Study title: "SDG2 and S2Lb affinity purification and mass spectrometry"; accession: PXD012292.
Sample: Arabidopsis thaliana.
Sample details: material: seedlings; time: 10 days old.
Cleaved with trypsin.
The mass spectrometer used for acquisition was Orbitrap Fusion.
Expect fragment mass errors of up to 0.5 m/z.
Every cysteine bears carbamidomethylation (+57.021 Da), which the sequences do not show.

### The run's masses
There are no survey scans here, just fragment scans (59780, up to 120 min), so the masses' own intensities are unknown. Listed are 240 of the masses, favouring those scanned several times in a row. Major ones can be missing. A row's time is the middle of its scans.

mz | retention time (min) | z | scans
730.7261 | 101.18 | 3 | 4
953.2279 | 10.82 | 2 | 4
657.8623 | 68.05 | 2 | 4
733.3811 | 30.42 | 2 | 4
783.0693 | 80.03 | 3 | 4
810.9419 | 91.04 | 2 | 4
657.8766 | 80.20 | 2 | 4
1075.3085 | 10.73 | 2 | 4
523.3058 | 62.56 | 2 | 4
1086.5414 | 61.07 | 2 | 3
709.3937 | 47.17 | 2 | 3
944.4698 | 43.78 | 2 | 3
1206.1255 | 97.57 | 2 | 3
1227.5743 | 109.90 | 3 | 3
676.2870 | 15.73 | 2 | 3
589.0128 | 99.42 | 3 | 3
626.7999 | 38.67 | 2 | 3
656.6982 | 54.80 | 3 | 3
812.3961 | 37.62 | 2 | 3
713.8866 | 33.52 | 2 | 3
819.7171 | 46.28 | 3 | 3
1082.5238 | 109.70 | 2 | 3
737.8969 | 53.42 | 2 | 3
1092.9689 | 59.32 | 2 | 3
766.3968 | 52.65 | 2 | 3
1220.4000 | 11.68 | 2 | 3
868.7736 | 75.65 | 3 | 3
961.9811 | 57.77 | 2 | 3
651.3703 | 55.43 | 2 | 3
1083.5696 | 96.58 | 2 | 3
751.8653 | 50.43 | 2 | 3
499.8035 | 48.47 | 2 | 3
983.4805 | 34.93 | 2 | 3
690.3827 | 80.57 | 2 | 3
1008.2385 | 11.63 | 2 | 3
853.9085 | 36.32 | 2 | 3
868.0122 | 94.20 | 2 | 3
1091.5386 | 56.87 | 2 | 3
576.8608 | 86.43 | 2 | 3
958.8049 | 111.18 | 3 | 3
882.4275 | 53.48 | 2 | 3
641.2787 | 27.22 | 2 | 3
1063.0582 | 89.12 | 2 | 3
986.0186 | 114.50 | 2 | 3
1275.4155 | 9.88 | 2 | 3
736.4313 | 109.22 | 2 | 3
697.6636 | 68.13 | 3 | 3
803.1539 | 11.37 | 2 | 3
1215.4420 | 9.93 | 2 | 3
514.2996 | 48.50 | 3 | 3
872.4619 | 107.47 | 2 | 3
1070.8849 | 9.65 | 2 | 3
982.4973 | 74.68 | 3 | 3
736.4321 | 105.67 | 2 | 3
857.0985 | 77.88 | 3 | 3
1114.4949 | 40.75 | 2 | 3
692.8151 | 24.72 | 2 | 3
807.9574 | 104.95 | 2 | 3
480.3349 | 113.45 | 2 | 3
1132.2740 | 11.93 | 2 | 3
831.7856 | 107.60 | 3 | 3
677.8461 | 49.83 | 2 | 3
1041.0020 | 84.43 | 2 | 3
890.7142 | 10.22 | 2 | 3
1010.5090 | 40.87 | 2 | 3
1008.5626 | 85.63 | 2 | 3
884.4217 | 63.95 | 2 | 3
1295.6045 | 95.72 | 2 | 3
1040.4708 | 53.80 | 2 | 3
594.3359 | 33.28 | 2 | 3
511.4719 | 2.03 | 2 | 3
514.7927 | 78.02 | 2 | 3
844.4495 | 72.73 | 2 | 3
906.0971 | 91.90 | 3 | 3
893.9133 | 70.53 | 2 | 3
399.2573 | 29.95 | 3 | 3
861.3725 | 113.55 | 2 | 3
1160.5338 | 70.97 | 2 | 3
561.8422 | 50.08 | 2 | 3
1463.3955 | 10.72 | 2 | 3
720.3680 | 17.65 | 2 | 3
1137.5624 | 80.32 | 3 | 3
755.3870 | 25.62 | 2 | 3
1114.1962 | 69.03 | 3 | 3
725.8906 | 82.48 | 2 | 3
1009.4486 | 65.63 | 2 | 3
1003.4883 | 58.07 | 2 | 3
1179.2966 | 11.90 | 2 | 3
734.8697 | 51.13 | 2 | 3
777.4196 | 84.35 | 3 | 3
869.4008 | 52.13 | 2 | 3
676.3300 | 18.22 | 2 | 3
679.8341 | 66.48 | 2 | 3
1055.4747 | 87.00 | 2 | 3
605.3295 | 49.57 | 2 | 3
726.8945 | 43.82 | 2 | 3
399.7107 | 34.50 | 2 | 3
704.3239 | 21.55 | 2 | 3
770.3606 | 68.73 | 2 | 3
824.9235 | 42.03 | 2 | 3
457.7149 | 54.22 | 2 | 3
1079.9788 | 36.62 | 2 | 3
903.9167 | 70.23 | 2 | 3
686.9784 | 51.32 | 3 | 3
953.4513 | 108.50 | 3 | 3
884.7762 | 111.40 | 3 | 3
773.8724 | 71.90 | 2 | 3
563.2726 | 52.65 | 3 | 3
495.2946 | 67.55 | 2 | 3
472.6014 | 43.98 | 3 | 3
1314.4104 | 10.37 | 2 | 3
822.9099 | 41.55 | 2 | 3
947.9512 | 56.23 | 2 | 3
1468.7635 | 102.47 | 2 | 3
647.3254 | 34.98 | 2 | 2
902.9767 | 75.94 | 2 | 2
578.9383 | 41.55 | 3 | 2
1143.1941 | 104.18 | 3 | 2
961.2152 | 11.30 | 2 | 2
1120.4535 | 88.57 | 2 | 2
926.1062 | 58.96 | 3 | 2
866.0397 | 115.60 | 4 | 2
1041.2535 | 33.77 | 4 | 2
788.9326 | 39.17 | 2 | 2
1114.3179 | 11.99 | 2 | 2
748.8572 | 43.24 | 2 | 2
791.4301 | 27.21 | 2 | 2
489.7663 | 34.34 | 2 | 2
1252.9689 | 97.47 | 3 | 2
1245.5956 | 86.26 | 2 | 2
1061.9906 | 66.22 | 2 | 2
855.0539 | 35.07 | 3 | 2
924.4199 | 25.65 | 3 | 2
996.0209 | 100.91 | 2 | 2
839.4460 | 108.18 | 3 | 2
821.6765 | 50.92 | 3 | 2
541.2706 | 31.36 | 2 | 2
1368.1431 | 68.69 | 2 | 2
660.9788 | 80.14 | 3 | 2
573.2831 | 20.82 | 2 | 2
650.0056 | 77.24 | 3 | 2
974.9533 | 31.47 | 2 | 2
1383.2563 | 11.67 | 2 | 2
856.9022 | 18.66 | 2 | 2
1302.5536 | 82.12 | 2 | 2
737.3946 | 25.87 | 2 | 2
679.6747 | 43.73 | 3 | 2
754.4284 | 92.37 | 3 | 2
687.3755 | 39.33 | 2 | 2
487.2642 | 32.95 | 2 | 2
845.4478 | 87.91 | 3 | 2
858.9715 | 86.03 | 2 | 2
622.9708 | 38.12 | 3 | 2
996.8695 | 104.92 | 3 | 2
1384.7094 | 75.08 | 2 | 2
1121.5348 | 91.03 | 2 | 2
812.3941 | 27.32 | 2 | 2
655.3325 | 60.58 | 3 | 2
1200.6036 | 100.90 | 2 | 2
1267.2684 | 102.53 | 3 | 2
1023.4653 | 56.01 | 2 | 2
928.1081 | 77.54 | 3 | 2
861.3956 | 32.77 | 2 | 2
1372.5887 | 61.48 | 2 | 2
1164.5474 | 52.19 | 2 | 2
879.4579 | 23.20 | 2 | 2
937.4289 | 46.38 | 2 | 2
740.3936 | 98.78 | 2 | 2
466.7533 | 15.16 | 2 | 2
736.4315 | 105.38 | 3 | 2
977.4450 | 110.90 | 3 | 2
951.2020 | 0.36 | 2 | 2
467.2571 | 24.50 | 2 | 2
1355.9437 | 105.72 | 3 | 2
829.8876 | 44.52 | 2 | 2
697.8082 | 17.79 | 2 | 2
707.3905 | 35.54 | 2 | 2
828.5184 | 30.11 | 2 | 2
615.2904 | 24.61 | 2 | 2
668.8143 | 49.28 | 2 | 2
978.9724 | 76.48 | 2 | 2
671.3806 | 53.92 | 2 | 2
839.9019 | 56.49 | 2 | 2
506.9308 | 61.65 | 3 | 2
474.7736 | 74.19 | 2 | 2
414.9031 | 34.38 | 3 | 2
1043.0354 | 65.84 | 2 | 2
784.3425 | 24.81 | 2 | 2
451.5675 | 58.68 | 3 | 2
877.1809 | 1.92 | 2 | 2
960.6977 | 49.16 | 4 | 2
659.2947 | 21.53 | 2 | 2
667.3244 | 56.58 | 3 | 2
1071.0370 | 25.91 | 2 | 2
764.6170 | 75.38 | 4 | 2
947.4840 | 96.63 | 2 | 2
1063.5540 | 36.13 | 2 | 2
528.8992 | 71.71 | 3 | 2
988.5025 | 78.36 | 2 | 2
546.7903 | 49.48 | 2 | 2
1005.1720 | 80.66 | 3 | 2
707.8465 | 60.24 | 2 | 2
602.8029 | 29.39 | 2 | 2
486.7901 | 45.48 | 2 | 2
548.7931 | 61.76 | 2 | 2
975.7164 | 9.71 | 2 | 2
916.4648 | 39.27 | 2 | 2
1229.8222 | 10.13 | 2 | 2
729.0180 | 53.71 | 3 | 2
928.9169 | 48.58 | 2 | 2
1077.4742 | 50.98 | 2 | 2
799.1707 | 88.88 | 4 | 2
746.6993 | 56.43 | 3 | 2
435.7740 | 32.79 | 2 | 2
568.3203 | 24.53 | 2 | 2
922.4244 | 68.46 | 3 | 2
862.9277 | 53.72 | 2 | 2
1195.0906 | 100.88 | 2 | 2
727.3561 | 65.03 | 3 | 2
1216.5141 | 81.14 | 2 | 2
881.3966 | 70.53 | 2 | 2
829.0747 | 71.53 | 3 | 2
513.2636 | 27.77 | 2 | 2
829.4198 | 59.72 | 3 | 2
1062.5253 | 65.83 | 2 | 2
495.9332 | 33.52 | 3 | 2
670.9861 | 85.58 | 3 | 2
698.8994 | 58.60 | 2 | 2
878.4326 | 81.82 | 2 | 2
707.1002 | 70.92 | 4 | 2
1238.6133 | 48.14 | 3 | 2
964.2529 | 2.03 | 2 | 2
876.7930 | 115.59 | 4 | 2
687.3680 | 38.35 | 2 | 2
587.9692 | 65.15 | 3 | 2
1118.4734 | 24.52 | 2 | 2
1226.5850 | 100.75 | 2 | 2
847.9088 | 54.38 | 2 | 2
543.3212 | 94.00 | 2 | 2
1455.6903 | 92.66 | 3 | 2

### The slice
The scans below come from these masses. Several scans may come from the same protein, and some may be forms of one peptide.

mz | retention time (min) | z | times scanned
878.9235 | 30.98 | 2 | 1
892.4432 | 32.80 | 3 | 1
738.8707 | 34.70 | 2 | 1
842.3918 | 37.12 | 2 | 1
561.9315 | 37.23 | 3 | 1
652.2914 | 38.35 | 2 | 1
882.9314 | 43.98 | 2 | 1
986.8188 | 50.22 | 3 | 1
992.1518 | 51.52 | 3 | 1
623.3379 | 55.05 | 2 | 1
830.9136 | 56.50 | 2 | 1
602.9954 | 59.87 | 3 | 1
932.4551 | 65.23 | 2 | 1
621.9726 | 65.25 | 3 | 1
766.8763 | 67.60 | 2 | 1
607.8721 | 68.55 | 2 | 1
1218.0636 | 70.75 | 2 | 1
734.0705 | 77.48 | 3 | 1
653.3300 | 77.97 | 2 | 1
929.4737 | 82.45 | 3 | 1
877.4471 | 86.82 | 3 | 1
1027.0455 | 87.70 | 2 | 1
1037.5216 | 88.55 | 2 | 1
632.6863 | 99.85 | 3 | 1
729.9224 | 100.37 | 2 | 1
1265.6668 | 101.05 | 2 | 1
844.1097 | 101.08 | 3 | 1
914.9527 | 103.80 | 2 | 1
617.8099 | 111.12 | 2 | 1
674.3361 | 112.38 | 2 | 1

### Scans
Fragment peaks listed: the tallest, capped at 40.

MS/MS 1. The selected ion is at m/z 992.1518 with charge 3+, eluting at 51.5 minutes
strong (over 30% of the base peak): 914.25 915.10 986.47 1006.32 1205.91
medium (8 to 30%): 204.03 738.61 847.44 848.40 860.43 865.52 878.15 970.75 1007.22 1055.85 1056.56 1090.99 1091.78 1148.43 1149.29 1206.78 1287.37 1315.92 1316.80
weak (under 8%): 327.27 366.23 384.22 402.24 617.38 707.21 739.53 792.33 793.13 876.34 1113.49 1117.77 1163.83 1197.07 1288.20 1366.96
Sequences that fit: {"[Acetyl]-GGSTGYDNAVALPAGGRGDEEELVKENVK": "30%"}
Protein: Oxygen-evolving enhancer protein 1-1, chloroplastic (PSBO1, P23321), if the peptide is right
Fragment assignments: 327.27 -> b4-H2O+, 384.22 -> b5-H2O+, 402.24 -> b5+, 617.38 -> y5+, 707.21 -> b16-H2O++, 847.44 -> b9-H2O+, 865.52 -> b9+, 914.25 -> y17++, 970.75 -> y18++, 986.47 -> precursor-H2O+++, 1006.32 -> y19++, 1055.85 -> y20++, 1090.99 -> y21++, 1148.43 -> y22++, 1205.91 -> y23++, 1287.37 -> y24++, 1315.92 -> y25++

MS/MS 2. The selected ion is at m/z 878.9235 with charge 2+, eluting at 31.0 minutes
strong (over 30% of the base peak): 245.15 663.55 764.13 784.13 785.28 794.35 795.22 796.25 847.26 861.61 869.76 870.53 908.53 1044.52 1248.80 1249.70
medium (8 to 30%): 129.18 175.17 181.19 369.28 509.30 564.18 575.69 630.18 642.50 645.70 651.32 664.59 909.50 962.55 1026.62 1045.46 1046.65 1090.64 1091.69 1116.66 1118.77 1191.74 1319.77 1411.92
Sequences that fit: {"M[Oxidation]PTYGTQVTVQTESAK": "90%"}
Protein: DExH-box ATP-dependent RNA helicase DExH14 (BRR2C, Q9FNQ1)
Fragment assignments: 129.18 -> y1-H2O+, 245.15 -> b2+, 509.30 -> b4+, 663.55 -> y6+, 664.59 -> y6+ isotope, 795.22 -> b7+, 796.25 -> b7+ isotope, 869.76 -> precursor-H2O++, 962.55 -> y9+, 1090.64 -> y10+, 1091.69 -> y10+ isotope, 1191.74 -> y11+, 1248.80 -> y12+, 1249.70 -> y12+ isotope, 1411.92 -> y13+

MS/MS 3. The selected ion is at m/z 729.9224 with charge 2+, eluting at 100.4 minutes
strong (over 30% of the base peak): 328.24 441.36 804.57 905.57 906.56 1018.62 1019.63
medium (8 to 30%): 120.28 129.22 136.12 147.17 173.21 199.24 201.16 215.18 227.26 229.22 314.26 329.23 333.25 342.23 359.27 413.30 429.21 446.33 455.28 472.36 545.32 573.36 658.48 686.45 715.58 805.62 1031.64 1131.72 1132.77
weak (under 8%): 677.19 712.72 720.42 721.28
Sequences that fit: {"VDLLITPNFIWK": "99%"}
Protein: DExH-box ATP-dependent RNA helicase DExH14 (BRR2C, Q9FNQ1)
Fragment assignments: 120.28 -> imm. F, 129.22 -> y1-H2O+, 147.17 -> y1+, 215.18 -> b2+, 328.24 -> b3+, 333.25 -> y2+, 413.30 -> a4+, 429.21 -> y3-NH3+, 441.36 -> b4+, 446.33 -> y3+, 804.57 -> y6+, 805.62 -> y6+ isotope, 905.57 -> y7+, 906.56 -> y7+ isotope, 1018.62 -> y8+, 1019.63 -> y8+ isotope, 1131.72 -> y9+, 1132.77 -> y9+ isotope

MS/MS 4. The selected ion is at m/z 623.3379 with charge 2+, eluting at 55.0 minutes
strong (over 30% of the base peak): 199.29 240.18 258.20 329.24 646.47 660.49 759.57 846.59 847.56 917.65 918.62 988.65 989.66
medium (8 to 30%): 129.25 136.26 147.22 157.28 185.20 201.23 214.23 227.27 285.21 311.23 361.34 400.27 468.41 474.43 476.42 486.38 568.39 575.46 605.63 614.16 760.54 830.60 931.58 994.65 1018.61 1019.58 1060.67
Sequences that fit: {"[Acetyl]-NTAASVGEITLK": "90%"}
Protein: Oxygen-evolving enhancer protein 1-1, chloroplastic (PSBO1, P23321) (or a close relative)
Fragment assignments: 129.25 -> y1-H2O+ or a1+, 147.22 -> y1+, 157.28 -> b1+, 240.18 -> b2-H2O+, 258.20 -> b2+, 311.23 -> b3-H2O+, 329.24 -> b3+, 361.34 -> y3+, 400.27 -> b4+, 474.43 -> y4+, 568.39 -> b6-H2O+, 660.49 -> y6+, 759.57 -> y7+, 760.54 -> y7+ isotope, 846.59 -> y8+, 847.56 -> y8+ isotope, 917.65 -> y9+, 918.62 -> y9+ isotope, 988.65 -> y10+, 989.66 -> y10+ isotope

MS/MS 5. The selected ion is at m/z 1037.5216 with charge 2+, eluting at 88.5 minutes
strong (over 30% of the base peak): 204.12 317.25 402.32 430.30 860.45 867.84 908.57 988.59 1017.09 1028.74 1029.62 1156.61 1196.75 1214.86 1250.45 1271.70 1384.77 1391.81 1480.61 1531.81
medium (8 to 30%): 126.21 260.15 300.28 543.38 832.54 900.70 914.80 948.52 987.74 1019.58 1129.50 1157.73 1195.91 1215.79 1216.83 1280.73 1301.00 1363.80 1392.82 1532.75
Sequences that fit: {"MANIIFLDQPVGSGFSYSK": "90%"}
Protein: Serine carboxypeptidase-like 8 (SCPL8, Q8RUW5)
Fragment assignments: 300.28 -> b3-NH3+, 317.25 -> b3+, 402.32 -> a4+, 430.30 -> b4+, 543.38 -> b5+, 832.54 -> y8+, 900.70 -> b8-H2O+, 1156.61 -> y11+, 1157.73 -> y11+ isotope, 1271.70 -> y12+, 1384.77 -> y13+, 1531.81 -> y14+, 1532.75 -> y14+ isotope

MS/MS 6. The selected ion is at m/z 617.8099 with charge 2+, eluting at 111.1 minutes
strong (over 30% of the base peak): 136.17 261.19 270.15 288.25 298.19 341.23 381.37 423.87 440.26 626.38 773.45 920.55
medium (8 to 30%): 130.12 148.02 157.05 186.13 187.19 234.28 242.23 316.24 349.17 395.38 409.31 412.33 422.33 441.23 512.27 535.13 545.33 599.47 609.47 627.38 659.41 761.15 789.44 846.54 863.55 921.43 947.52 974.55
Sequences that fit: {"[Acetyl]-IQGVWYGQLE": "30%", "[Acetyl]-IQGVWYGQIE": "30%"}
Leucine and isoleucine cannot be told apart here.
Protein: Oxygen-evolving enhancer protein 1-1, chloroplastic (PSBO1, P23321) (or a close relative), if the peptide is right
Fragment assignments for the leading candidate: 130.12 -> y1-H2O+, 136.17 -> imm. Y, 148.02 -> y1+, 261.19 -> y2+, 341.23 -> b3+, 412.33 -> a4+, 422.33 -> b4-H2O+, 440.26 -> b4+, 441.23 -> b4+ isotope, 626.38 -> b5+, 627.38 -> b5+ isotope, 789.44 -> b6+, 846.54 -> b7+, 974.55 -> b8+

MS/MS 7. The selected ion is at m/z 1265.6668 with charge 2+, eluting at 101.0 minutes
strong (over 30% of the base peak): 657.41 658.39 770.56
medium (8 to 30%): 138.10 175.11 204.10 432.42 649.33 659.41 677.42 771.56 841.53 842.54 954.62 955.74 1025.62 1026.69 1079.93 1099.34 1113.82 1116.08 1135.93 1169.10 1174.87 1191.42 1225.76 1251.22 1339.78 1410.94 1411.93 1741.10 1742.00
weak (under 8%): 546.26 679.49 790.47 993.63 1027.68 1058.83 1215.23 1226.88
Sequences that fit: {"TAFEDLIGSGEANSLALALPQGTVR": "99%"}
Protein: DExH-box ATP-dependent RNA helicase DExH14 (BRR2C, Q9FNQ1)
Fragment assignments: 175.11 -> y1+, 432.42 -> y4+, 546.26 -> b5-H2O+, 649.33 -> a6+, 657.41 -> y6+, 658.39 -> y6+ isotope, 677.42 -> b6+, 770.56 -> y7+, 771.56 -> y7+ isotope, 790.47 -> b7+, 841.53 -> y8+, 954.62 -> y9+, 955.74 -> y9+ isotope, 1025.62 -> y10+, 1026.69 -> y10+ isotope, 1215.23 -> y24++, 1225.76 -> y12+, 1226.88 -> y12+ isotope, 1339.78 -> y13+, 1410.94 -> y14+, 1411.93 -> y14+ isotope, 1741.10 -> y18+, 1742.00 -> y18+ isotope

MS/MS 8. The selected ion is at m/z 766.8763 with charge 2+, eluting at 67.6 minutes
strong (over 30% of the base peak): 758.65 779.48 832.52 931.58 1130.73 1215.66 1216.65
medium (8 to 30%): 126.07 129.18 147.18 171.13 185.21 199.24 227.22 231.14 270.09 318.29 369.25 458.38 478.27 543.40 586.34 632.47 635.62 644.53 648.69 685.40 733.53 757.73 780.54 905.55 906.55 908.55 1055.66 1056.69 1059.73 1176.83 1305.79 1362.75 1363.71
Sequences that fit: {"[Acetyl]-KFCFEPTSFTVK": "85%"}
Protein: Oxygen-evolving enhancer protein 1-1, chloroplastic (PSBO1, P23321) (or a close relative)
Fragment assignments: 129.18 -> y1-H2O+, 147.18 -> y1+, 171.13 -> b1+, 318.29 -> b2+, 478.27 -> b3+, 644.53 -> b10++, 779.48 -> y7+, 780.54 -> y7+ isotope, 908.55 -> y8+, 1055.66 -> y9+, 1056.69 -> y9+ isotope, 1215.66 -> y10+, 1216.65 -> y10+ isotope, 1362.75 -> y11+, 1363.71 -> y11+ isotope

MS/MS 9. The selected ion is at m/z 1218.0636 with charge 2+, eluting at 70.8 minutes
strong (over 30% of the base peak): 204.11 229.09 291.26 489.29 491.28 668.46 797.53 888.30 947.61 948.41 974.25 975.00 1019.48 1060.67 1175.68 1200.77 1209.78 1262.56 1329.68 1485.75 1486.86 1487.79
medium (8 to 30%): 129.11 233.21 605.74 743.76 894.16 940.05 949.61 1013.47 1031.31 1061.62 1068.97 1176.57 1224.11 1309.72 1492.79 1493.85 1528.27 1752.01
Sequences that fit: {"LFNNPVEEDDSDINDNISISGK": "90%"}
Protein: DExH-box ATP-dependent RNA helicase DExH14 (BRR2C, Q9FNQ1)
Fragment assignments: 129.11 -> y1-H2O+, 204.11 -> y2+, 233.21 -> a2+, 291.26 -> y3+, 489.29 -> b4+, 491.28 -> y5+, 668.46 -> b6-NH3+, 797.53 -> b7-NH3+, 947.61 -> y9+, 948.41 -> y9+ isotope, 974.25 -> y18++, 1031.31 -> y19++, 1060.67 -> y10+, 1175.68 -> y11+, 1176.57 -> y11+ isotope, 1262.56 -> y12+, 1492.79 -> y14+, 1493.85 -> y14+ isotope

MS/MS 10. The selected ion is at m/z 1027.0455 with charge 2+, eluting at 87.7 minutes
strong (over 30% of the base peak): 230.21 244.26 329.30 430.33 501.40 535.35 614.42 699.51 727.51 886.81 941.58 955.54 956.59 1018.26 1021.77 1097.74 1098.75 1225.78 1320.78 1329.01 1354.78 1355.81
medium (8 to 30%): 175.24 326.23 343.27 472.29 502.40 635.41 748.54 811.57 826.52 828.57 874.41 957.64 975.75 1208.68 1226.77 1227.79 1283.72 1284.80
Sequences that fit: {"TQLENLEQGVDVLIATPGR": "99%"}
Protein: DEAD-box ATP-dependent RNA helicase 50 (RH50, Q8GUG7)
Fragment assignments: 175.24 -> y1+, 230.21 -> b2+, 326.23 -> b3-NH3+, 329.30 -> y3+, 343.27 -> b3+, 430.33 -> y4+, 472.29 -> b4+, 501.40 -> y5+, 502.40 -> y5+ isotope, 614.42 -> y6+, 699.51 -> b6+, 727.51 -> y7+, 811.57 -> b7-NH3+, 826.52 -> y8+, 828.57 -> b7+, 941.58 -> y9+, 1018.26 -> precursor-H2O++, 1097.74 -> y11+, 1098.75 -> y11+ isotope, 1208.68 -> y12-NH3+, 1225.78 -> y12+, 1226.77 -> y12+ isotope, 1227.79 -> b11+, 1354.78 -> y13+, 1355.81 -> y13+ isotope

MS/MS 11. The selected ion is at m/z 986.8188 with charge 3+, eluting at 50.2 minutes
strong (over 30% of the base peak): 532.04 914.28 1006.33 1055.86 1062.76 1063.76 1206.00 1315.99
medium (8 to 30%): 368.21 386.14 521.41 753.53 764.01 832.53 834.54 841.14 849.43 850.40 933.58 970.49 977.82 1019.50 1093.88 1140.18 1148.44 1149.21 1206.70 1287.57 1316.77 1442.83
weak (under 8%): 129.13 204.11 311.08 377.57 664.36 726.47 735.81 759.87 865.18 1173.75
Sequences that fit: {"[Delta:H(2)C(2)]-GGSTGYDNAVALPAGGRGDEEELVKENVK": "30%"}
Protein: Oxygen-evolving enhancer protein 1-1, chloroplastic (PSBO1, P23321), if the peptide is right
Fragment assignments: 129.13 -> y1-H2O+, 311.08 -> b4-H2O+, 368.21 -> b5-H2O+, 386.14 -> b5+, 664.36 -> b7+, 759.87 -> y22-H2O+++, 849.43 -> b9+, 850.40 -> b9+ isotope, 914.28 -> y17++, 970.49 -> y18++, 1006.33 -> y19++, 1019.50 -> b11+, 1055.86 -> y20++, 1148.44 -> y22++, 1206.00 -> y23++, 1287.57 -> y24++, 1315.99 -> y25++

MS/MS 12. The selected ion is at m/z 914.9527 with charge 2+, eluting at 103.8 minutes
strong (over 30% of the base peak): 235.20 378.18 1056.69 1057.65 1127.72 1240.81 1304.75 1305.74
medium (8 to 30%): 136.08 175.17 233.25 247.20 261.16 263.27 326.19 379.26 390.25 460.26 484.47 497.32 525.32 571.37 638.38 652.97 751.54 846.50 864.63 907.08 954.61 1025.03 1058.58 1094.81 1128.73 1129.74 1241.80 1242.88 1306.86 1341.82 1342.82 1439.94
Sequences that fit: {"YVDFPLTEILQMM[Oxidation]GR": "75%", "YVDFPLTEILQM[Oxidation]MGR": "20%"}
These differ only in where the modification sits.
Protein: DExH-box ATP-dependent RNA helicase DExH14 (BRR2C, Q9FNQ1)
Fragment assignments for the leading candidate: 175.17 -> y1+, 235.20 -> a2+, 263.27 -> b2+, 378.18 -> b3+, 497.32 -> a4+ or y8++, 525.32 -> b4+, 638.38 -> y5+, 652.97 -> y11++, 751.54 -> y6+, 846.50 -> y7-H2O+, 864.63 -> y7+, 1094.81 -> y9+, 1304.75 -> y11+, 1305.74 -> y11+ isotope

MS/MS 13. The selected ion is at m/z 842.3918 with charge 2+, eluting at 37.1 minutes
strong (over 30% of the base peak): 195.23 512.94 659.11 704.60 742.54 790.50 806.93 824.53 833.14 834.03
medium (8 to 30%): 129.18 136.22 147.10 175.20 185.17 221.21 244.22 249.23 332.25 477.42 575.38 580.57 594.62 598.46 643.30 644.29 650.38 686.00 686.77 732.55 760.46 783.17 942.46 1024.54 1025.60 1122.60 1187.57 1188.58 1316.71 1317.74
Sequences that fit: {"GHPVHDVPNAYEFTT": "99%"}
Protein: DEAD-box ATP-dependent RNA helicase 50 (RH50, Q8GUG7)
Fragment assignments: 136.22 -> imm. Y, 195.23 -> b2+, 221.21 -> y2+, 477.42 -> b9++, 512.94 -> b10++, 594.62 -> b11++, 643.30 -> b6+, 659.11 -> b12++, 732.55 -> b13++, 742.54 -> b7+, 783.17 -> b14++, 833.14 -> precursor-H2O++, 942.46 -> y8+, 1024.54 -> b10+, 1025.60 -> b10+ isotope, 1187.57 -> b11+, 1188.58 -> b11+ isotope, 1316.71 -> b12+, 1317.74 -> b12+ isotope

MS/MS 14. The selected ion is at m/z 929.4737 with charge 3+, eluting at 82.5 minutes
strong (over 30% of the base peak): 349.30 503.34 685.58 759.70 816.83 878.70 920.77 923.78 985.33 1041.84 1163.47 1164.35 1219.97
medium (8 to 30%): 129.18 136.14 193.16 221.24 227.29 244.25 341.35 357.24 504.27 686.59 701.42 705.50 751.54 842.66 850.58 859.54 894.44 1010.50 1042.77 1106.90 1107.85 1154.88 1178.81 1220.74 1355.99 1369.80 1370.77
Sequences that fit: {"GYQINEILTNGTLPYHIASPVDDAGK": "90%"}
Protein: Protein kinase superfamily protein (AN1_LOCUS10583, A0A654F213)
Fragment assignments: 129.18 -> y1-H2O+, 136.14 -> imm. Y, 193.16 -> a2+, 221.24 -> b2+, 349.30 -> b3+, 685.58 -> y13++, 701.42 -> y7+, 705.50 -> b6+, 859.54 -> y9+, 923.78 -> precursor-H2O+++, 985.33 -> y19++, 1041.84 -> y20++, 1163.47 -> y22++, 1219.97 -> y23++, 1369.80 -> y13+, 1370.77 -> y13+ isotope

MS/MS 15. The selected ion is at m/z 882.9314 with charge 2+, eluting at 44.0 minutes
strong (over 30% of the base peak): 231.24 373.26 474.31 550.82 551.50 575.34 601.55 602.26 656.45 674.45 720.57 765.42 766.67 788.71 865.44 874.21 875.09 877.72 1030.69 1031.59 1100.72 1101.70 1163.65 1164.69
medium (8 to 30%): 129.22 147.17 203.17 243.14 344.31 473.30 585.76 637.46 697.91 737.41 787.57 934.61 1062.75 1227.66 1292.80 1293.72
Sequences that fit: {"TELEETQM[Oxidation]IVTTPEK": "99%"}
Protein: DExH-box ATP-dependent RNA helicase DExH14 (BRR2C, Q9FNQ1)
Fragment assignments: 129.22 -> y1-H2O+, 147.17 -> y1+, 203.17 -> a2+, 231.24 -> b2+, 344.31 -> b3+, 373.26 -> y3+, 473.30 -> b4+, 474.31 -> y4+, 575.34 -> y5+, 602.26 -> b5+, 656.45 -> y6-H2O+, 674.45 -> y6+, 787.57 -> y7+, 874.21 -> precursor-H2O++, 934.61 -> y8+, 1062.75 -> y9+, 1163.65 -> y10+, 1164.69 -> y10+ isotope, 1292.80 -> y11+, 1293.72 -> y11+ isotope

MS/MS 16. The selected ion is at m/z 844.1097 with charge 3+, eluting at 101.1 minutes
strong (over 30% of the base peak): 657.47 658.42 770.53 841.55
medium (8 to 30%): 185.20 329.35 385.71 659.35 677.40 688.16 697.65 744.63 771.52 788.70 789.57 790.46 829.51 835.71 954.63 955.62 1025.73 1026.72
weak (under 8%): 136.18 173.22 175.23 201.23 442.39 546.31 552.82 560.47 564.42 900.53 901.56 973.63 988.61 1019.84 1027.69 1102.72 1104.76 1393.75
Same neutral mass as scan 7, in a different charge state and at about the same time. Shared peaks include scan 7's b6+, b7+, y1+, y6+, y7+, y8+, y9+ and y10+.
Sequences that fit: {"TAFEDLIGSGEANSLALALPQGTVR": "90%"}
Protein: DExH-box ATP-dependent RNA helicase DExH14 (BRR2C, Q9FNQ1)
Fragment assignments: 173.22 -> b2+, 175.23 -> y1+, 329.35 -> y6++, 385.71 -> y7++, 546.31 -> b5-H2O+, 560.47 -> y5+, 564.42 -> b5+, 657.47 -> y6+, 658.42 -> y6+ isotope, 677.40 -> b6+, 688.16 -> b14-H2O++, 744.63 -> b15-H2O++, 770.53 -> y7+, 771.52 -> y7+ isotope, 788.70 -> b16++, 790.46 -> b7+, 829.51 -> b8-H2O+, 841.55 -> y8+, 954.63 -> y9+, 955.62 -> y9+ isotope, 973.63 -> b10-H2O+, 1025.73 -> y10+, 1026.72 -> y10+ isotope, 1102.72 -> b11-H2O+

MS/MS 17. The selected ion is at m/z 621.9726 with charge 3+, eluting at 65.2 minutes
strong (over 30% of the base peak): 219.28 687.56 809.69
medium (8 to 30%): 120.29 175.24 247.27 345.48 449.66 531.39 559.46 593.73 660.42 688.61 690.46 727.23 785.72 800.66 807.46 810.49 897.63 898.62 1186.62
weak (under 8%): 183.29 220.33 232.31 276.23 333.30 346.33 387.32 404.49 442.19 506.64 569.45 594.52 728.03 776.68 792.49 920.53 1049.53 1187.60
Sequences that fit: {"FVFQGVHEIFEGSPDR": "99%"}
Protein: At1g15730/F7H2_7 (At1g15730, Q9LMR1)
Fragment assignments: 175.24 -> y1+, 219.28 -> a2+, 247.27 -> b2+, 387.32 -> y3+, 404.49 -> y7++, 531.39 -> y5+, 593.73 -> y10++ or b10-H2O++, 660.42 -> y6+, 800.66 -> y14-H2O++, 807.46 -> y7+, 809.69 -> y14++, 920.53 -> y8+, 1049.53 -> y9+, 1186.62 -> y10+, 1187.60 -> y10+ isotope

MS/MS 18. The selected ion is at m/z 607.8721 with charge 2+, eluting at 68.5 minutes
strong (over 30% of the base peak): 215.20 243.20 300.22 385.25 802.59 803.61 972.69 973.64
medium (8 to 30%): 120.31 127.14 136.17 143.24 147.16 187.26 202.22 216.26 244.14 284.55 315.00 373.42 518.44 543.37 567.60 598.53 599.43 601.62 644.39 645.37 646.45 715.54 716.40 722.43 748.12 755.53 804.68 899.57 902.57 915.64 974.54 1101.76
Sequences that fit: {"LEGLSATGILLK": "99%"}
Protein: Protein kinase superfamily protein (AN1_LOCUS10583, A0A654F213)
Fragment assignments: 147.16 -> y1+, 215.20 -> a2+, 243.20 -> b2+, 300.22 -> b3+, 373.42 -> y3+, 385.25 -> a4+, 543.37 -> y5+, 644.39 -> y6+ or a7+, 715.54 -> y7+, 802.59 -> y8+, 803.61 -> y8+ isotope, 915.64 -> y9+, 972.69 -> y10+, 973.64 -> y10+ isotope, 1101.76 -> y11+

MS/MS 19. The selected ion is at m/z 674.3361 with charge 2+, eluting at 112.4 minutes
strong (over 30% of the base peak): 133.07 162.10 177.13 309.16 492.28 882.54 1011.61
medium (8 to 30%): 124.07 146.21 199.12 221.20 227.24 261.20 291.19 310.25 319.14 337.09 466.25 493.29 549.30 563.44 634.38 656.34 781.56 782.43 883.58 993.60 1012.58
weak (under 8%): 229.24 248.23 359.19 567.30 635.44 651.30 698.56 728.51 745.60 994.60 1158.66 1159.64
Sequences that fit: {"[Acetyl]-FFETFAAPFTK": "80%"}
Protein: Photosystem I reaction center subunit VI-2, chloroplastic (PSAH2, Q9SUI6) (or a close relative), if the peptide is right
Fragment assignments: 162.10 -> a1+, 248.23 -> y2+, 309.16 -> a2+, 319.14 -> b2-H2O+, 337.09 -> b2+, 466.25 -> b3+, 492.28 -> y4+, 493.29 -> y4+ isotope, 549.30 -> b4-H2O+, 563.44 -> y5+, 567.30 -> b4+, 634.38 -> y6+, 635.44 -> y6+ isotope, 781.56 -> y7+, 782.43 -> y7+ isotope, 882.54 -> y8+, 883.58 -> y8+ isotope, 993.60 -> y9-H2O+, 1011.61 -> y9+, 1012.58 -> y9+ isotope, 1158.66 -> y10+

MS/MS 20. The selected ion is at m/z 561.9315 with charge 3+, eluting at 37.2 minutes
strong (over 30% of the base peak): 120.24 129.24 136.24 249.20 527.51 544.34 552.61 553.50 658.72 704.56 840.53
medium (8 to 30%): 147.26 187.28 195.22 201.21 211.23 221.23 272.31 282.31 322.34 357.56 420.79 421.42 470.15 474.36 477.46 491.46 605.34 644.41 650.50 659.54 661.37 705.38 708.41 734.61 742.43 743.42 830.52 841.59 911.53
The same neutral mass as scan 13, at another charge and at about the same time. Recurring here: scan 13's b2+, b7+, b9++, b12++ and y2+.
Sequences that fit: {"GHPVHDVPNAYEFTT": "99%"}
Protein: DEAD-box ATP-dependent RNA helicase 50 (RH50, Q8GUG7)
Fragment assignments: 136.24 -> imm. Y, 195.22 -> b2+, 221.23 -> y2+, 322.34 -> b6++, 477.46 -> b9++, 658.72 -> b12++, 742.43 -> b7+, 743.42 -> b7+ isotope

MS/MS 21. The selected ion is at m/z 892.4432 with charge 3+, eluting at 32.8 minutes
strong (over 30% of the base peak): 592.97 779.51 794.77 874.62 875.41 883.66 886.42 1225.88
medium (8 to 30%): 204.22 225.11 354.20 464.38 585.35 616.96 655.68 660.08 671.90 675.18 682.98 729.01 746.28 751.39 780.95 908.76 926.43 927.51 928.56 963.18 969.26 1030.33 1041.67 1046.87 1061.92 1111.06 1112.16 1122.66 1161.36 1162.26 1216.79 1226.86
Sequences that fit: {"SHETQIQRPSPSLGDNPPTVSAEAR via the M+1 peak": "35%", "SHETQIQRPSPSLGDN[Deamidated]PPTVSAEAR": "30%", "SHETQIQ[Deamidated]RPSPSLGDNPPTVSAEAR": "15%", "SHETQ[Deamidated]IQRPSPSLGDNPPTVSAEAR": "10%"}
The 1 Da shift has two readings: isotope or deamidation.
Protein: SUPPRESSOR OF ABI3-5 (SUA, F4JCU0)
Fragment assignments for the leading candidate: 225.11 -> b2+, 354.20 -> b3+, 464.38 -> y9++, 675.18 -> b12++, 874.62 -> b16++, 886.42 -> precursor-H2O+++, 926.43 -> y18++, 927.51 -> y9+, 1041.67 -> y10+, 1046.87 -> y20++, 1111.06 -> y21++, 1161.36 -> y22++, 1216.79 -> y23-H2O++, 1225.88 -> y23++

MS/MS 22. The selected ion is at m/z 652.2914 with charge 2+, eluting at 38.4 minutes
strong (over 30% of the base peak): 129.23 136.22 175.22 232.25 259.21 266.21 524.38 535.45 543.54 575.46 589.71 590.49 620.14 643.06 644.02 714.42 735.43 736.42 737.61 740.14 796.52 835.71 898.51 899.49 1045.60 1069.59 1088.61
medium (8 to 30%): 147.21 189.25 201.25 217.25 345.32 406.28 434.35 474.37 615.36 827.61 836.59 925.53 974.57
Sequences that fit: {"SGNFYCTELGR": "99%"}
Protein: DExH-box ATP-dependent RNA helicase DExH14 (BRR2C, Q9FNQ1)
Fragment assignments: 136.22 -> imm. Y, 175.22 -> y1+, 232.25 -> y2+, 259.21 -> b3+, 345.32 -> y3+, 406.28 -> b4+, 474.37 -> y4+, 575.46 -> y5+, 643.06 -> precursor-H2O++, 735.43 -> y6+, 736.42 -> y6+ isotope, 898.51 -> y7+, 899.49 -> y7+ isotope, 1045.60 -> y8+

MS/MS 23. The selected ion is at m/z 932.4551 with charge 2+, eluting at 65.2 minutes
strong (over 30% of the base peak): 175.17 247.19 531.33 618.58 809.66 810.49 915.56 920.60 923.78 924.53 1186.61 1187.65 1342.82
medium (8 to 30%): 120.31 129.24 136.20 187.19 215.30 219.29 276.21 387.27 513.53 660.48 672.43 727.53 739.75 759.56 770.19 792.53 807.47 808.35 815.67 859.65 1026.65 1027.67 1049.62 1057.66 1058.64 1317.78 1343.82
Same neutral mass as scan 17, at another charge and at about the same time. Shared peaks include scan 17's y1+, y3+, y5+, y7+, y8+, y9+, y10+ and y14++.
Sequences that fit: {"FVFQGVHEIFEGSPDR": "99%"}
Protein: At1g15730/F7H2_7 (At1g15730, Q9LMR1)
Fragment assignments: 175.17 -> y1+, 219.29 -> a2+, 247.19 -> b2+, 387.27 -> y3+, 531.33 -> y5+, 660.48 -> b6-H2O+ or y6+, 739.75 -> b13++, 807.47 -> y7+, 809.66 -> y14++, 815.67 -> b7+, 920.60 -> y8+, 923.78 -> precursor-H2O++, 1049.62 -> y9+, 1057.66 -> b9+, 1186.61 -> y10+, 1187.65 -> y10+ isotope, 1342.82 -> y12+, 1343.82 -> y12+ isotope

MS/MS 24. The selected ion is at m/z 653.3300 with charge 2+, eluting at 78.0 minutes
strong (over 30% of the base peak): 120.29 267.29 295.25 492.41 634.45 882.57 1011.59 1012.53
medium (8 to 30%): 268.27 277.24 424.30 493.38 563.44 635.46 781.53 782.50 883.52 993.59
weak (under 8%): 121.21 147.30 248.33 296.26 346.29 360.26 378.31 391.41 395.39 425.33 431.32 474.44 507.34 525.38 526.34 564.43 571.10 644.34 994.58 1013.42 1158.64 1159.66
Sequences that fit: {"FFETFAAPFTK": "99%"}
Protein: Photosystem I reaction center subunit VI-2, chloroplastic (PSAH2, Q9SUI6) (or a close relative)
Fragment assignments: 147.30 -> y1+, 248.33 -> y2+, 267.29 -> a2+, 277.24 -> b2-H2O+, 295.25 -> b2+, 378.31 -> y3-NH3+, 391.41 -> y7++, 395.39 -> y3+, 424.30 -> b3+, 425.33 -> b3+ isotope, 474.44 -> y4-H2O+, 492.41 -> y4+, 493.38 -> y4+ isotope, 507.34 -> b4-H2O+, 525.38 -> b4+, 563.44 -> y5+, 564.43 -> y5+ isotope, 634.45 -> y6+, 635.46 -> y6+ isotope, 781.53 -> y7+, 782.50 -> y7+ isotope, 882.57 -> y8+, 883.52 -> y8+ isotope, 993.59 -> y9-H2O+, 1011.59 -> y9+, 1012.53 -> y9+ isotope, 1158.64 -> y10+, 1159.66 -> b10+

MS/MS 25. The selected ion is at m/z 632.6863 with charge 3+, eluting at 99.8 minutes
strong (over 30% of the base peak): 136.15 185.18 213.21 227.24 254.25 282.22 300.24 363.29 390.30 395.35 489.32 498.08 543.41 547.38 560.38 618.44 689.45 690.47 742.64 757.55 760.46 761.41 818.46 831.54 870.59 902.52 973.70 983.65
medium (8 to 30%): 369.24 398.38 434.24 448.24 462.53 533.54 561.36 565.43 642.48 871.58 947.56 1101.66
Sequences that fit: {"VLSLPDAVQAAAAAAIASEK": "99%"}
Protein: SUPPRESSOR OF ABI3-5 (SUA, F4JCU0)
Fragment assignments: 185.18 -> a2+, 213.21 -> b2+, 282.22 -> b3-H2O+, 300.24 -> b3+, 363.29 -> y3+, 395.35 -> b4-H2O+, 398.38 -> b8++, 434.24 -> y4+, 462.53 -> b9++, 498.08 -> b10++, 533.54 -> b11++, 547.38 -> y5+, 618.44 -> y6+, 689.45 -> y7+, 742.64 -> y16++, 760.46 -> y8+, 761.41 -> y8+ isotope, 831.54 -> y9+, 902.52 -> y10+, 973.70 -> y11+, 1101.66 -> y12+

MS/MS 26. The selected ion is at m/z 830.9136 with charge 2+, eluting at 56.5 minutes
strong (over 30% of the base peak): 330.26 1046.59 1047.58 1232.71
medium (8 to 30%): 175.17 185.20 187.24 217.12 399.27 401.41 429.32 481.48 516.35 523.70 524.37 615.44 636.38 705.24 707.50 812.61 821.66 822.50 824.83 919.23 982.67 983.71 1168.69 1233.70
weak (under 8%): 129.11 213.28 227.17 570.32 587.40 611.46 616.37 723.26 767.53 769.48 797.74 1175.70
Sequences that fit: {"TDLVGEPELASVM[Oxidation]QR": "99%"}
Protein: At1g15730/F7H2_7 (At1g15730, Q9LMR1)
Fragment assignments: 175.17 -> y1+, 217.12 -> b2+, 330.26 -> b3+, 401.41 -> a4+, 429.32 -> b4+, 523.70 -> y9++, 587.40 -> a6+, 615.44 -> b6+, 616.37 -> b6+ isotope, 636.38 -> y5+, 707.50 -> y6+, 723.26 -> y13++, 1046.59 -> y9+, 1047.58 -> y9+ isotope, 1175.70 -> y10+, 1232.71 -> y11+, 1233.70 -> y11+ isotope

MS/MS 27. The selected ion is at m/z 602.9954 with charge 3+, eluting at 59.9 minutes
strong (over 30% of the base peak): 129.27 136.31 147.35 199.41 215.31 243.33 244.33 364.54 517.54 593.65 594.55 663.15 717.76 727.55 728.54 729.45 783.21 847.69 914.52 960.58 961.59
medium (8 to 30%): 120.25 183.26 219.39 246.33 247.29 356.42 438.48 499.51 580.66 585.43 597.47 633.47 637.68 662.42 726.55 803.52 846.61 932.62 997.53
Sequences that fit: {"LELQNLVGHAVSDANVK": "99%"}
Protein: DExH-box ATP-dependent RNA helicase DExH14 (BRR2C, Q9FNQ1)
Fragment assignments: 129.27 -> y1-H2O+, 147.35 -> y1+, 215.31 -> a2+, 243.33 -> b2+, 246.33 -> y2+, 356.42 -> b3+, 499.51 -> y10++, 597.47 -> precursor-H2O+++, 633.47 -> y6+, 662.42 -> y13++, 726.55 -> y14++, 783.21 -> y15++, 803.52 -> y8+, 847.69 -> y16++, 997.53 -> y10+

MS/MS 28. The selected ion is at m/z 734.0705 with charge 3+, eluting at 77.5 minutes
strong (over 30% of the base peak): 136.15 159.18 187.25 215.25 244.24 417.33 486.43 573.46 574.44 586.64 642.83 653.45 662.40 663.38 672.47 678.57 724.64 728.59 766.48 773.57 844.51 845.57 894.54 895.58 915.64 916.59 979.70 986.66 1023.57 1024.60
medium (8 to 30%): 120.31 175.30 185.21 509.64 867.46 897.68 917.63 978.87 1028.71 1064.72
Sequences that fit: {"QHLGYFPSIQLAATVSPITR via the M+1 peak": "90%"}
Protein: DExH-box ATP-dependent RNA helicase DExH14 (BRR2C, Q9FNQ1)
Fragment assignments: 120.31 -> imm. F, 136.15 -> imm. Y, 175.30 -> y1+, 486.43 -> y4+, 573.46 -> y5+, 586.64 -> b10++, 642.83 -> b11++, 672.47 -> y6+, 678.57 -> b12++, 773.57 -> y7+, 844.51 -> y8+, 845.57 -> y8+ isotope, 915.64 -> y9+, 916.59 -> y9+ isotope, 1028.71 -> y10+

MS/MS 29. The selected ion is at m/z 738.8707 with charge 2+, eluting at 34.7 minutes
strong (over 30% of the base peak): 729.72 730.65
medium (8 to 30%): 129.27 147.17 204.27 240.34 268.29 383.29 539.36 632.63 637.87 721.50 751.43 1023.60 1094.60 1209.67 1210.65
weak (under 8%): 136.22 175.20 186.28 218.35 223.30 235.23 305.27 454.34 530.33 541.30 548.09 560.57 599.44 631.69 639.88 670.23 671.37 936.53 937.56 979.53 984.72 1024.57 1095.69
Sequences that fit: {"[Delta:H(2)C(2)]-QLDASGKPDSFTGK": "90%"}
Protein: Oxygen-evolving enhancer protein 1-1, chloroplastic (PSBO1, P23321)
Fragment assignments: 129.27 -> y1-H2O+, 147.17 -> y1+, 186.28 -> y2-H2O+, 204.27 -> y2+, 240.34 -> a2+, 268.29 -> b2+, 305.27 -> y3+, 383.29 -> b3+, 454.34 -> b4+, 539.36 -> y5+, 541.30 -> b5+, 548.09 -> y11++, 729.72 -> precursor-H2O++, 751.43 -> y7+, 936.53 -> y9+, 937.56 -> y9+ isotope, 1023.60 -> y10+, 1024.57 -> y10+ isotope, 1094.60 -> y11+, 1095.69 -> y11+ isotope, 1209.67 -> y12+, 1210.65 -> y12+ isotope

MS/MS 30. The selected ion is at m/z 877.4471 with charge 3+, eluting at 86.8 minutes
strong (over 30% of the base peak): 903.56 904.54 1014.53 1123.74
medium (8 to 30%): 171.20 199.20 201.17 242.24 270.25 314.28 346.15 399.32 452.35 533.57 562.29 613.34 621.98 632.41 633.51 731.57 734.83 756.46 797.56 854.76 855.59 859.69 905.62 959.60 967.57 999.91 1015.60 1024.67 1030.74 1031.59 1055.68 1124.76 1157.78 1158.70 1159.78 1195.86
Sequences that fit: {"[Delta:H(2)C(2)]-SKPETGEVIGVFESLQPSDTDLGAK": "25%"}
Protein: Oxygen-evolving enhancer protein 1-1, chloroplastic (PSBO1, P23321) (or a close relative), if the peptide is right
Fragment assignments: 201.17 -> y2-NH3+, 242.24 -> b2+, 452.35 -> y9++, 855.59 -> b16-H2O++, 903.56 -> y9+, 904.54 -> y9+ isotope, 967.57 -> b9+, 1024.67 -> b10+, 1031.59 -> y10+, 1055.68 -> b20-H2O++, 1123.74 -> b11+, 1124.76 -> b11+ isotope

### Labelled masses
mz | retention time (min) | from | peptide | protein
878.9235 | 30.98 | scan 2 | M[Oxidation]PTYGTQVTVQTESAK | BRR2C
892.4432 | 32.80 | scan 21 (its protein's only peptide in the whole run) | SHETQIQRPSPSLGDNPPTVSAEAR via the M+1 peak (uncertain) | SUA (rests on one peptide)
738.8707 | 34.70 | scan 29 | [Delta:H(2)C(2)]-QLDASGKPDSFTGK | PSBO1
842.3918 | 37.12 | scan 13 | GHPVHDVPNAYEFTT | RH50
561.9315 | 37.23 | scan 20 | GHPVHDVPNAYEFTT | RH50
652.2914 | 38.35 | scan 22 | SGNFYCTELGR | BRR2C
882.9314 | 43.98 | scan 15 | TELEETQM[Oxidation]IVTTPEK | BRR2C
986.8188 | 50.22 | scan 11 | [Delta:H(2)C(2)]-GGSTGYDNAVALPAGGRGDEEELVKENVK (only a guess) | PSBO1, if the peptide is right
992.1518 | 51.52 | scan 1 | [Acetyl]-GGSTGYDNAVALPAGGRGDEEELVKENVK (only a guess) | PSBO1, if the peptide is right
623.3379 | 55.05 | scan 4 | [Acetyl]-NTAASVGEITLK | PSBO1 (or a close relative)
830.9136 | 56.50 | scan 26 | TDLVGEPELASVM[Oxidation]QR | At1g15730/F7H2_7 (Q9LMR1)
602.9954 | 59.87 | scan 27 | LELQNLVGHAVSDANVK | BRR2C
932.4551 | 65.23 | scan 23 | FVFQGVHEIFEGSPDR | At1g15730/F7H2_7 (Q9LMR1)
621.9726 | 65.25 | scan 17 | FVFQGVHEIFEGSPDR | At1g15730/F7H2_7 (Q9LMR1)
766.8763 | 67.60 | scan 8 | [Acetyl]-KFCFEPTSFTVK | PSBO1 (or a close relative)
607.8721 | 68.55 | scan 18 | LEGLSATGILLK | Protein kinase superfamily protein (A0A654F213)
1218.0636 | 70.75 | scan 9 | LFNNPVEEDDSDINDNISISGK | BRR2C
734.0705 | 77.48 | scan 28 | QHLGYFPSIQLAATVSPITR via the M+1 peak | BRR2C
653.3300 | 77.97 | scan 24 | FFETFAAPFTK | PSAH2 (or a close relative)
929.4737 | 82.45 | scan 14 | GYQINEILTNGTLPYHIASPVDDAGK | Protein kinase superfamily protein (A0A654F213)
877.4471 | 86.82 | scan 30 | [Delta:H(2)C(2)]-SKPETGEVIGVFESLQPSDTDLGAK (only a guess) | PSBO1 (or a close relative), if the peptide is right
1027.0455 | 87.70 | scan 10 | TQLENLEQGVDVLIATPGR | RH50
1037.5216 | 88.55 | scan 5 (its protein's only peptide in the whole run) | MANIIFLDQPVGSGFSYSK | SCPL8 (rests on one peptide)
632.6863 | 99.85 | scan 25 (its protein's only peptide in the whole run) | VLSLPDAVQAAAAAAIASEK | SUA (rests on one peptide)
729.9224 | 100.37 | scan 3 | VDLLITPNFIWK | BRR2C
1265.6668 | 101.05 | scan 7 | TAFEDLIGSGEANSLALALPQGTVR | BRR2C
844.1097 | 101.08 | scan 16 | TAFEDLIGSGEANSLALALPQGTVR | BRR2C
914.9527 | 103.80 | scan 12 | YVDFPLTEILQMM[Oxidation]GR (site uncertain) | BRR2C
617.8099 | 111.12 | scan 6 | [Acetyl]-IQGVWYGQLE (only a guess) | PSBO1 (or a close relative), if the peptide is right
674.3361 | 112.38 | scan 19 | [Acetyl]-FFETFAAPFTK (uncertain) | PSAH2 (or a close relative), if the peptide is right

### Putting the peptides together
- Scans 2, 3, 7, 9, 12, 15, 16, 22, 27 and 28: 9 peptides of DExH-box ATP-dependent RNA helicase DExH14 (BRR2C, Q9FNQ1). These scans cover residues 167-188, 190-206, 383-398, 439-463, 604-618, 1003-1013, 1205-1224, 1229-1240 and 1704-1718 of its 2157 residues.
- Scans 4, 8 and 29: 3 peptides of Oxygen-evolving enhancer protein 1-1, chloroplastic (PSBO1, P23321). These scans cover residues 135-146, 217-230 and 277-288 of its 332 residues. 2 of the peptides could also come from a close relative. Scans 1, 6, 11 and 30 may belong here too.
- Scans 10, 13 and 20: 2 peptides of DEAD-box ATP-dependent RNA helicase 50 (RH50, Q8GUG7). These scans cover residues 494-512 and 767-781 of its 781 residues.
- Scans 14 and 18: 2 peptides of Protein kinase superfamily protein (AN1_LOCUS10583, A0A654F213). These scans cover residues 161-172 and 401-426 of its 698 residues.
- Scans 17, 23 and 26: 2 peptides of At1g15730/F7H2_7 (At1g15730, Q9LMR1). These scans cover residues 254-268 and 400-415 of its 448 residues.
- Scans 21 and 25: 2 peptides of SUPPRESSOR OF ABI3-5 (SUA, F4JCU0). These scans cover residues 670-689 and 724-748 of its 1007 residues.